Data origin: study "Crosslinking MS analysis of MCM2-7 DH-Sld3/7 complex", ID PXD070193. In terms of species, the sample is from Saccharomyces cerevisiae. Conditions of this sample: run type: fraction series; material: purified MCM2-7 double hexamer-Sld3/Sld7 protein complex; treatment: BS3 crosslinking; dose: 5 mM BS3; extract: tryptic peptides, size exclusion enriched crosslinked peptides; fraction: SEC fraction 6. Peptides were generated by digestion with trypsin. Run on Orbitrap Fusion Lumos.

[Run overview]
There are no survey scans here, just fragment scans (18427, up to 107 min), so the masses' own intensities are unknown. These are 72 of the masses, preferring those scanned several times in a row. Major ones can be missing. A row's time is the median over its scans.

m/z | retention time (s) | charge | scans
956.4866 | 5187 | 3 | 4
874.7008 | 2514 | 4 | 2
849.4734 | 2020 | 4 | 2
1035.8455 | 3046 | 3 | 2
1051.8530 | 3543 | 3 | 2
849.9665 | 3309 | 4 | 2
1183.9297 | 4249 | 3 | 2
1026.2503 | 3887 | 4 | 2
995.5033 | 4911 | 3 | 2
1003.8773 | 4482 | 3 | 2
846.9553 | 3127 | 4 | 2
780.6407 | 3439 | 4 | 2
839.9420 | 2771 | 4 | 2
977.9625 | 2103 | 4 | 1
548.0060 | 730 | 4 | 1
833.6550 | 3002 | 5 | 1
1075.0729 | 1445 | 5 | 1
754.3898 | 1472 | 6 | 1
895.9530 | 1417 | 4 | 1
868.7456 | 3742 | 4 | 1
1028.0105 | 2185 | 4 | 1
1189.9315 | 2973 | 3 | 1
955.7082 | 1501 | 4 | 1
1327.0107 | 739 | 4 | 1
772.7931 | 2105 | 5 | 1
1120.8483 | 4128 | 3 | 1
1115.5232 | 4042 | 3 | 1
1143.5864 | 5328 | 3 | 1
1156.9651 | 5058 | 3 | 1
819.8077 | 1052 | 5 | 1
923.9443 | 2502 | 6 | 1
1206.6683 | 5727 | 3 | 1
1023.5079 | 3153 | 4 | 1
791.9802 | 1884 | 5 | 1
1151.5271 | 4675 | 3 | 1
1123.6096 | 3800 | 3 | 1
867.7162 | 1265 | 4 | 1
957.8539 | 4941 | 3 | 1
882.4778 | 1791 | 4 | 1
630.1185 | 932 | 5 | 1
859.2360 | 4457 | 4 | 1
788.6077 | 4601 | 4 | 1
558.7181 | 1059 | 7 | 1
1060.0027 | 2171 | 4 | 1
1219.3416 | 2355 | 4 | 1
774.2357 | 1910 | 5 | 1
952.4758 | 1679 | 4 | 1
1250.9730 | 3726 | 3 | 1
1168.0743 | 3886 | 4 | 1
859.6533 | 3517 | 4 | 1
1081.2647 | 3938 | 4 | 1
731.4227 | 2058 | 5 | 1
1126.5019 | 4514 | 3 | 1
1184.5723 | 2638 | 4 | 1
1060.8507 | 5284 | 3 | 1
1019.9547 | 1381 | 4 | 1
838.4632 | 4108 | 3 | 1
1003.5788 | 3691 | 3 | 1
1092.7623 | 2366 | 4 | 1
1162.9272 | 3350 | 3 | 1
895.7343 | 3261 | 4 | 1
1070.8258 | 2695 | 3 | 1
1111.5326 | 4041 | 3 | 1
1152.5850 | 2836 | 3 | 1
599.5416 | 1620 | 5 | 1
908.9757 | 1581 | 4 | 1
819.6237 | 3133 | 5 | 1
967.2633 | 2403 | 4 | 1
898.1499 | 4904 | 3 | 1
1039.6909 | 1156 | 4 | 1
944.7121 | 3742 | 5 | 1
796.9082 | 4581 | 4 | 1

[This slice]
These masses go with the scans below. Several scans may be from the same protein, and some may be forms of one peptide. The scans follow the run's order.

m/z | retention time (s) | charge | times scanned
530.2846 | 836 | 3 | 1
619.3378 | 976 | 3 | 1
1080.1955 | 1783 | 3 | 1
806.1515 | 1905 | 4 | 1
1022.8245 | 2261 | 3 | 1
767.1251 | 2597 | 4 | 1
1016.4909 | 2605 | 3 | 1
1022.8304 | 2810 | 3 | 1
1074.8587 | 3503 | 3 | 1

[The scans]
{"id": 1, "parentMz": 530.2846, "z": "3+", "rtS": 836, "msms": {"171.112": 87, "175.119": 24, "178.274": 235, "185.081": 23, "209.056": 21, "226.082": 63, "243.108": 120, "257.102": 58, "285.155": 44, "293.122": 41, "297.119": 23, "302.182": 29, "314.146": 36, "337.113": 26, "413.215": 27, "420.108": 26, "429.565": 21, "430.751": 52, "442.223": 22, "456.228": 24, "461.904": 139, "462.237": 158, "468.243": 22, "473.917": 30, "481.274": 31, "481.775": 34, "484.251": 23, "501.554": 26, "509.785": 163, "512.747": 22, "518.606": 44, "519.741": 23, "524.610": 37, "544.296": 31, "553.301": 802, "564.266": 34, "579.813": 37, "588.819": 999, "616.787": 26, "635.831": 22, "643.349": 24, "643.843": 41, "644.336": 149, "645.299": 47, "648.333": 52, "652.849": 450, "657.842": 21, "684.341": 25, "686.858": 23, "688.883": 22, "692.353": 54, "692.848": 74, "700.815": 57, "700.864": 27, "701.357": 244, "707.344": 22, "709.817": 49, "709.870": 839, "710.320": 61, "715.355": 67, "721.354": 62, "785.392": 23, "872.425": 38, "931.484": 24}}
Sequences that fit:
#1 GLNQASGTSLSEIRR - high, 99%
Protein: Minichromosome maintenance protein 5 (MCM5, P29496)
What each peak is: y11²⁺ (588.82), y13²⁺ (709.87), y10²⁺ (553.30), y12²⁺ (652.85), y13-NH3²⁺ (701.36), y9²⁺ (509.79), y12-NH3²⁺ (644.34), internal NQ (243.11), b2 (171.11), y7²⁺ (430.75), b3 (285.16), y12-H2O²⁺ (643.84), y11-H2O²⁺ (579.81), prec-NH3³⁺ (524.61), internal NQA (314.15), y8²⁺ iso1 (481.78), y8²⁺ (481.27), y10-H2O²⁺ (544.30), y13-H2O²⁺ (700.86), b4 (413.22), y1 (175.12), y5-NH3 (643.35), b5 (484.25)

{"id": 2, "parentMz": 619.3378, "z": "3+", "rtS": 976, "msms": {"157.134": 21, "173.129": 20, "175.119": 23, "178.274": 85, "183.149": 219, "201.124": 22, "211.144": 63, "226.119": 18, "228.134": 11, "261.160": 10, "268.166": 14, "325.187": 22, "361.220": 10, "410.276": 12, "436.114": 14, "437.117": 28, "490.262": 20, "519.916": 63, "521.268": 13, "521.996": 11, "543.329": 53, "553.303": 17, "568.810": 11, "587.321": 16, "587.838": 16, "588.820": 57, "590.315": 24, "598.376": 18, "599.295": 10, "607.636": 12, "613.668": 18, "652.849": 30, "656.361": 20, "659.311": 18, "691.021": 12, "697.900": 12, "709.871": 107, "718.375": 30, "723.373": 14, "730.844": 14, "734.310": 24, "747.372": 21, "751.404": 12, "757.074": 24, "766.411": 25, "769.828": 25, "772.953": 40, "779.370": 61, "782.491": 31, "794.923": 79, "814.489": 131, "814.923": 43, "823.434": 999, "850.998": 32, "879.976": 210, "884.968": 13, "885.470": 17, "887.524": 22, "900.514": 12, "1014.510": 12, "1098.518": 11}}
Compared with scan 1, this peptide measures about 267.16 Da heavier. The peaks in common include that scan's y1, y10²⁺, y11²⁺, y12²⁺ and y13²⁺. Moved by the same mass: scan 1's b5 to 751.40 (b8 here).
Sequences that fit:
#1 PIGGLNQASGTSLSEIRR - high, 99%
Protein: Minichromosome maintenance protein 5 (MCM5, P29496)
What each peak is: y16²⁺ (823.43), a2 (183.15), y17²⁺ (879.98), y13²⁺ (709.87), y15²⁺ (794.92), b2 (211.14), y11²⁺ (588.82), y16-NH3²⁺ (814.92), y12²⁺ (652.85), y14²⁺ (766.41), y1 (175.12), b4 (325.19), internal SL (201.12), internal SL-CO (173.13), prec-NH3³⁺ (613.67), y10²⁺ (553.30), b3 (268.17), b8 (751.40), internal LN (228.13)

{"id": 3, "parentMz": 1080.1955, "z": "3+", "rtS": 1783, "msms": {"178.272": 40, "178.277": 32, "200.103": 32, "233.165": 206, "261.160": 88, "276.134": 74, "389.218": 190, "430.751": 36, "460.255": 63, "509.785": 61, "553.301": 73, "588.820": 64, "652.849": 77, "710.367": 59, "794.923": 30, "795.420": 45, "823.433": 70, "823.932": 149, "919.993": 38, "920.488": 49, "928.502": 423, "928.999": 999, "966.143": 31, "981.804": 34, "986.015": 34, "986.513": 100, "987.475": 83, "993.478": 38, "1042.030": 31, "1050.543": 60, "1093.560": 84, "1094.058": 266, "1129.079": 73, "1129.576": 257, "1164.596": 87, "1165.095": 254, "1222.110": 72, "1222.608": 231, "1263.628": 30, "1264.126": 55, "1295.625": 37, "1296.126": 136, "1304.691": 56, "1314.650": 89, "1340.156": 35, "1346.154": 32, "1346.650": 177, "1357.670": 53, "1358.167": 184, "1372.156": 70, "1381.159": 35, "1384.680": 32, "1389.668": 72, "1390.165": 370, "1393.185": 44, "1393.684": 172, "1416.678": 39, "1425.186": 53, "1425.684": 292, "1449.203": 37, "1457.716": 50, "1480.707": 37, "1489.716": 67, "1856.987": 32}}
Compared with scan 2, the neutral mass is about 1382.57 Da heavier. Recurring here: scan 2's y10²⁺, y11²⁺ and y12²⁺.
Sequences that fit:
#1 LFQASTM(ox)DAASQDPIGGLN(deam)QASGTSLSEIRR - high, 98%
Protein: Minichromosome maintenance protein 5 (MCM5, P29496)
What each peak is: y18²⁺ (929.00), y27²⁺ (1390.17), y28²⁺ (1425.68), y21²⁺ (1094.06), y22²⁺ (1129.58), y23²⁺ (1165.10), y24²⁺ (1222.61), a2 (233.17), b3 (389.22), y27-CH4SO²⁺ (1358.17), y26²⁺ (1346.65), y28-CH4SO²⁺ (1393.68), y16²⁺ (823.93), y25²⁺ (1296.13), y19²⁺ (986.51), y26-CH4SO²⁺ (1314.65), b2 (261.16), y12²⁺ (652.85), internal FQ (276.13), y10²⁺ (553.30), y29²⁺ (1489.72), y11²⁺ (588.82), b4 (460.26), y9²⁺ (509.79), y20²⁺ (1050.54), y13²⁺ (710.37), y12 (1304.69), y25-CH4SO²⁺ (1264.13), y29-CH4SO²⁺ (1457.72), y18-NH3²⁺ (920.49), y15²⁺ (795.42), y28-H2O²⁺ (1416.68), y18-H2O²⁺ (919.99), y29³⁺ (993.48), y29-H2O²⁺ (1480.71), y7²⁺ (430.75), y27-H2O²⁺ (1381.16), y18 (1856.99), internal QA (200.10), y20-NH3²⁺ (1042.03)

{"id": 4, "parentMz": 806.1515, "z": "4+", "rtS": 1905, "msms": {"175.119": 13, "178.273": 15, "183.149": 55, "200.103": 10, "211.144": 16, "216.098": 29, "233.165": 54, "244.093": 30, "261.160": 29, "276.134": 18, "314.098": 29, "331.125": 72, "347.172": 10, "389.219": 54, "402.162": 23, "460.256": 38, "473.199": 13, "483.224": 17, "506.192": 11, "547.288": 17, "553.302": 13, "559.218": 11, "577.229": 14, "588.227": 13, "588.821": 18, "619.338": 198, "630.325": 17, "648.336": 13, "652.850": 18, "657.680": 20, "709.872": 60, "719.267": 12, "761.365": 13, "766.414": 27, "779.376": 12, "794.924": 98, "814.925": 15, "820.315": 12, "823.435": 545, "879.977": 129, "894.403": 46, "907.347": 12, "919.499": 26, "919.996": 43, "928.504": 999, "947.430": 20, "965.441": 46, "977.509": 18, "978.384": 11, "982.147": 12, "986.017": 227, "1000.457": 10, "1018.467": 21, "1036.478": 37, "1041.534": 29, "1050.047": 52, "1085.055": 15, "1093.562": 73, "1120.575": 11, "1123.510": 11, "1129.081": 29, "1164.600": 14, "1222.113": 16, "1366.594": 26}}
Against scan 2, the neutral mass is about 1365.59 Da heavier. The peaks in common include that scan's y10²⁺, y11²⁺, y12²⁺, y13²⁺, y14²⁺, y15²⁺, y16²⁺ and y17²⁺.
Sequences that fit:
#1 LFQASTMDAASQDPIGGLNQASGTSLSEIRR - high, 99%
Protein: Minichromosome maintenance protein 5 (MCM5, P29496)
What each peak is: y18²⁺ (928.50), y16²⁺ (823.44), y19²⁺ (986.02), y18³⁺ (619.34), y17²⁺ (879.98), y15²⁺ (794.92), y21²⁺ (1093.56), internal SQD (331.13), y13²⁺ (709.87), internal PI-CO (183.15), b3 (389.22), a2 (233.17), y20²⁺ (1050.05), b9 (965.44), b8 (894.40), y18-NH3²⁺ (920.00), b4 (460.26), b10 (1036.48), internal QD (244.09), internal SQ (216.10), b2 (261.16), y22²⁺ (1129.08), y20-NH3²⁺ (1041.53), y14²⁺ (766.41), y18-H2O²⁺ (919.50), b13 (1366.59), internal ASQD (402.16), b10-H2O (1018.47), b9-H2O (947.43), y19³⁺ (657.68), y19-NH3²⁺ (977.51), y11²⁺ (588.82), y12²⁺ (652.85), internal FQ (276.13), b5 (547.29), b6-H2O (630.33), y24²⁺ (1222.11), internal PI (211.14), y16-NH3²⁺ (814.93), y21-NH3²⁺ (1085.06), y23²⁺ (1164.60), b6 (648.34), y10²⁺ (553.30), y1 (175.12), b7-H2O (761.37), b7 (779.38), y22-NH3²⁺ (1120.58), b11 (1123.51), internal FQA (347.17), internal QA (200.10)

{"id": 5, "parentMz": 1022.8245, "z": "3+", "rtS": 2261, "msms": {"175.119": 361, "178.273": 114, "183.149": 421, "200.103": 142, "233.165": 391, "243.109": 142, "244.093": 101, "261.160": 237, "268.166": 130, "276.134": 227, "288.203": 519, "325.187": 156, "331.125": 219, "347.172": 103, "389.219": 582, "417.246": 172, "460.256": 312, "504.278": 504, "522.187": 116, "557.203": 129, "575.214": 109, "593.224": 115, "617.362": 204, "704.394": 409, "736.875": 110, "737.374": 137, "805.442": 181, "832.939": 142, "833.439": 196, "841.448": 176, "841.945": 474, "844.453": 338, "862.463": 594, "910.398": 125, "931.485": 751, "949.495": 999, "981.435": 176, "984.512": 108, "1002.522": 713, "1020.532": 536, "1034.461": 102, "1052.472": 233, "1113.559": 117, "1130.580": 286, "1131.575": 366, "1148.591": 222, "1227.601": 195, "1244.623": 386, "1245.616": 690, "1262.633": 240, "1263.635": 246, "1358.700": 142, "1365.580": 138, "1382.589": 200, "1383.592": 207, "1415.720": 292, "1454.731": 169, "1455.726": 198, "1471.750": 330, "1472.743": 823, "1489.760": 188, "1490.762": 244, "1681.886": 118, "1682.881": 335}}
Against scan 4, the neutral mass is about 155.13 Da lighter. Recurring here: scan 4's b2, b3, b4 and y1.
Sequences that fit:
#1 LFQASTMDAASQ(deam)DPIGGLNQASGTSLSEIR - medium, 65%
#2 LFQASTMDAASQDPIGGLNQASGTSLSEIR at M+1 - very low, 10%
Protein: Minichromosome maintenance protein 5 (MCM5, P29496), if the peptide is right
What each peak is (top candidate): y9 (949.50), y15-NH3 (1472.74), y9-H2O (931.49), y10-H2O (1002.52), y12-NH3 (1245.62), y8 (862.46), b3 (389.22), y10 (1020.53), y2 (288.20), y4 (504.28), y17-NH3²⁺ (841.95), y6 (704.39), a2 (233.17), y12-H2O (1244.62), y11-H2O iso1 (1131.58), y1 (175.12), y8-H2O (844.45), y17-NH3 (1682.88), y15-H2O (1471.75), b4 (460.26), y14-NH3 (1415.72), y11-H2O (1130.58), y12 iso1 (1263.64), y15 iso1 (1490.76), y12 (1262.63), b2 (261.16), internal FQ (276.13), y11 (1148.59), y5 (617.36), y15 (1489.76), y7 (805.44), y17-H2O²⁺ (841.45), y3 (417.25), internal PIGG (325.19), internal QA (200.10), y13-NH3 (1358.70), internal NQ (243.11), y15-NH3²⁺ iso1 (737.37), internal PIG (268.17), y17-H2O (1681.89), y15-NH3²⁺ (736.88), internal FQA (347.17)

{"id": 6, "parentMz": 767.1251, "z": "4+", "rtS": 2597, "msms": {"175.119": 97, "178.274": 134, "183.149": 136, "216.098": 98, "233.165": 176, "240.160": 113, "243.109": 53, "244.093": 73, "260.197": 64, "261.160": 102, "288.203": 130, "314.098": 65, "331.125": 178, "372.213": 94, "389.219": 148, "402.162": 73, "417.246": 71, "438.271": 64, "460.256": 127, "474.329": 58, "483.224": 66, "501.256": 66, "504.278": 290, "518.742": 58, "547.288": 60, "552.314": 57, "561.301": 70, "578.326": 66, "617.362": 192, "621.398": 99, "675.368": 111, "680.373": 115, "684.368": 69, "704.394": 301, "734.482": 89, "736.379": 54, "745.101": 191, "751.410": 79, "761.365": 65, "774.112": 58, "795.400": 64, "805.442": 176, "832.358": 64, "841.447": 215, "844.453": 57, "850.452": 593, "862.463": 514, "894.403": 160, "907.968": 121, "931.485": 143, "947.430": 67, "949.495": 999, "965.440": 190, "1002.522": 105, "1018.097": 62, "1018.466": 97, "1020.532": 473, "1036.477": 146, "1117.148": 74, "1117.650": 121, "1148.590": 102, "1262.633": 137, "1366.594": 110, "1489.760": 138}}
Compared with scan 4, this peptide measures about 156.11 Da lighter. Shared peaks include that scan's b3, b4, b5, b8, b9, b10, b13 and y1. Shifted by that mass, divided by the ion's charge: scan 4's y18²⁺ to 850.45 (y17²⁺ here), y19²⁺ to 907.97 (y18²⁺ here).
Sequences that fit:
#1 LFQASTMDAASQDPIGGLNQASGTSLSEIR - high, 99%
Protein: Minichromosome maintenance protein 5 (MCM5, P29496)
What each peak is: y9 (949.50), y17²⁺ (850.45), y8 (862.46), y10 (1020.53), y6 (704.39), y4 (504.28), y17-H2O²⁺ (841.45), y5 (617.36), b9 (965.44), internal SQD (331.13), y7 (805.44), a2 (233.17), b8 (894.40), b3 (389.22), b10 (1036.48), y9-H2O (931.49), y15 (1489.76), y12 (1262.63), y2 (288.20), b4 (460.26), y18²⁺ (907.97), b13 (1366.59), y10-H2O (1002.52), y11 (1148.59), b2 (261.16), internal SQ (216.10), y1 (175.12), b10-H2O (1018.47), internal QD (244.09), internal ASQD (402.16), y3 (417.25), b9-H2O (947.43), b7-H2O (761.37), internal PIGGL (438.27), b5 (547.29), internal PIGGLN (552.31), y8-H2O (844.45), y15-H2O²⁺ (736.38), internal NQ (243.11)

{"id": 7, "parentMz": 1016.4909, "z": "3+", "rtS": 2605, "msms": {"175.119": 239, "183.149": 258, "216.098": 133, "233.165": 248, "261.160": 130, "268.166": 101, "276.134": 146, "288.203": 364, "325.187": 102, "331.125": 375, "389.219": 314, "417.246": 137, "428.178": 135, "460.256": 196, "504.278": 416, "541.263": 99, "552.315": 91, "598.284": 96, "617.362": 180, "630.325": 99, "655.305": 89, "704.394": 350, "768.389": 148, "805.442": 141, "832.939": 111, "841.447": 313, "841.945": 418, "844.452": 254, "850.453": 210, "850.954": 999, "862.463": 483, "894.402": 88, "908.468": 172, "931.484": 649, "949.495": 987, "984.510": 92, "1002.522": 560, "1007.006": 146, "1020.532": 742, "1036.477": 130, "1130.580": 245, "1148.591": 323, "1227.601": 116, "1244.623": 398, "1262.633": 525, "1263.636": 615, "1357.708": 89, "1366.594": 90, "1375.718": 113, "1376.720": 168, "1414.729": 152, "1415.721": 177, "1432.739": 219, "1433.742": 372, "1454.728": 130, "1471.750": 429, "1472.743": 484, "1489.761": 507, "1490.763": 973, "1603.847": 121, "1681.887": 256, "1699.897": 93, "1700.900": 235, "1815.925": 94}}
Sequences that fit: unidentified

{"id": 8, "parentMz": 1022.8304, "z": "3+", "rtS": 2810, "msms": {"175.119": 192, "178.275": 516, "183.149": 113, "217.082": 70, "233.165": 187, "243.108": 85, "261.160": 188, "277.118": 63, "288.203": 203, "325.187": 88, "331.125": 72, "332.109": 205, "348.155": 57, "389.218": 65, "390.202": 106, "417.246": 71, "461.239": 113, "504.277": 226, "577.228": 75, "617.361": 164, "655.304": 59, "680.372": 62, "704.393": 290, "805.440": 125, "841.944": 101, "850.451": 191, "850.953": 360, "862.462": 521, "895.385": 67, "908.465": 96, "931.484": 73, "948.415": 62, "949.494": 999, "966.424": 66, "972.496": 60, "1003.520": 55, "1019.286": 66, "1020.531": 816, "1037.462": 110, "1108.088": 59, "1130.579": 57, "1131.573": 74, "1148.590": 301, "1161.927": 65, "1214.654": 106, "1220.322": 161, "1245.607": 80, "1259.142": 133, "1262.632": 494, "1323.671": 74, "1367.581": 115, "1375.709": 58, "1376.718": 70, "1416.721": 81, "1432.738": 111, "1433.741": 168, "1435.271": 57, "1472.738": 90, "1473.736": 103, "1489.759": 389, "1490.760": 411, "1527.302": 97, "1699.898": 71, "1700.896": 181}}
Against scan 6, this peptide measures about 1.00 Da heavier. Recurring here: scan 6's y7, y8, y9, y10, y11, y12, y15 and y17²⁺. Shifted by that mass: that scan's b8 to 895.39, b9 to 966.42, b10 to 1037.46, b13 to 1367.58.
Sequences that fit:
#1 LFQ(deam)ASTMDAASQDPIGGLNQASGTSLSEIR - fairly high, 95%
Protein: Minichromosome maintenance protein 5 (MCM5, P29496)
What each peak is: y9 (949.49), y10 (1020.53), y8 (862.46), y12 (1262.63), y15 iso1 (1490.76), y15 (1489.76), y17²⁺ iso1 (850.95), y11 (1148.59), y6 (704.39), y4 (504.28), y2 (288.20), y1 (175.12), y17²⁺ (850.45), b2 (261.16), a2 (233.17), y14 iso1 (1433.74), y5 (617.36), y7 (805.44), b13 (1367.58), b4 (461.24), y14 (1432.74), b10 (1037.46), b3 (390.20), y15-NH3 iso1 (1473.74), y17-NH3²⁺ (841.94), y15-NH3 (1472.74), internal PIGG (325.19), internal NQ (243.11), y12-NH3 (1245.61), y11-NH3 (1131.57), y9-H2O (931.48), internal SQD (331.13), y3 (417.25), y17 (1699.90), y13 iso1 (1376.72), internal SE (217.08), b8 (895.39), b9 (966.42), internal FQ(deam) (277.12), b9-H2O (948.42), y13 (1375.71), y11-H2O (1130.58), internal FQ(deam)A (348.16)

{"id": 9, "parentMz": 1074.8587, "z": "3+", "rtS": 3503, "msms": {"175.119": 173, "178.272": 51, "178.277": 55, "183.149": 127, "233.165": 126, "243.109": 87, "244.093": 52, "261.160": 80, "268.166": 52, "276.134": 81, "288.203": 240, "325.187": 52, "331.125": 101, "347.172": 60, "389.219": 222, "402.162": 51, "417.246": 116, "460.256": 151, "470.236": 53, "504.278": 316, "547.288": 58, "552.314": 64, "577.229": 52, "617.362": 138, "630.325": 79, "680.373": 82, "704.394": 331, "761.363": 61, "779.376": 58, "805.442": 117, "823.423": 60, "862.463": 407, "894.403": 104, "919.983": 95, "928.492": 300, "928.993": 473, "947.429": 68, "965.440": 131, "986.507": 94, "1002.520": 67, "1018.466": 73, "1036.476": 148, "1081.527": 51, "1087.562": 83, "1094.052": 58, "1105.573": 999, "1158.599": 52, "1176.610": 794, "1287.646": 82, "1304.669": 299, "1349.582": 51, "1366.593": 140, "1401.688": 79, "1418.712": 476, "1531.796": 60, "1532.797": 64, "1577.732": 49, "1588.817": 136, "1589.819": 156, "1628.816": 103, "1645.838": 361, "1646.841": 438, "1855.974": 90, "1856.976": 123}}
Compared with scan 4, the neutral mass is about 0.98 Da heavier. Recurring here: that scan's b4, b5, b7, b8, b9, b10, b13 and y1. Moved by the same mass, divided by the ion's charge: scan 4's y18²⁺ to 928.99, y19²⁺ to 986.51, y21²⁺ to 1094.05.
Sequences that fit:
#1 LFQASTMDAASQDPIGGLN(deam)QASGTSLSEIRR - medium, 65%
#2 LFQASTMDAASQDPIGGLNQ(deam)ASGTSLSEIRR - very low, 10%
#3 LFQASTMDAASQDPIGGLNQASGTSLSEIR(cit)R - very low, 10%
Too few site-determining ions to place the modification firmly.
Protein: Minichromosome maintenance protein 5 (MCM5, P29496)
What each peak is (top candidate): y18²⁺ (928.99), y16 (1646.84), b3 (389.22), y1 (175.12), y15 (1589.82), b4 (460.26), b10 (1036.48), b13 (1366.59), b9 (965.44), a2 (233.17), y18 (1856.98), b8 (894.40), internal SQD (331.13), y18-H2O²⁺ (919.98), y19²⁺ (986.51), internal FQ (276.13), b2 (261.16), b6-H2O (630.33), b10-H2O (1018.47), b9-H2O (947.43), y14 (1532.80), b7-H2O (761.36), internal FQA (347.17), y21²⁺ (1094.05), b7 (779.38), b5 (547.29), internal QD (244.09), internal PIG (268.17), internal PIGG (325.19), internal ASQD (402.16)

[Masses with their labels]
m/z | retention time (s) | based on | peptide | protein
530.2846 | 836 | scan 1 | GLNQASGTSLSEIRR | MCM5
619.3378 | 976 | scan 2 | PIGGLNQASGTSLSEIRR | MCM5
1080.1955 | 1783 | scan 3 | LFQASTM(ox)DAASQDPIGGLN(deam)QASGTSLSEIRR | MCM5
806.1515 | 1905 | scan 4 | LFQASTMDAASQDPIGGLNQASGTSLSEIRR | MCM5
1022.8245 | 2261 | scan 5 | LFQASTMDAASQ(deam)DPIGGLNQASGTSLSEIR (uncertain) | MCM5, if the peptide is right
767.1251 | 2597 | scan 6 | LFQASTMDAASQDPIGGLNQASGTSLSEIR | MCM5
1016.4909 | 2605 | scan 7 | no label | -
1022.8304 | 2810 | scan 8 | LFQ(deam)ASTMDAASQDPIGGLNQASGTSLSEIR | MCM5
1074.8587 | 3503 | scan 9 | LFQASTMDAASQDPIGGLN(deam)QASGTSLSEIRR (site uncertain) | MCM5

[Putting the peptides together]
- Scans 1, 2, 3, 4, 6, 8 and 9: 4 peptides of Minichromosome maintenance protein 5 (MCM5, P29496). These scans cover residues 683-713 of its 775 residues. Scan 5 may belong here too.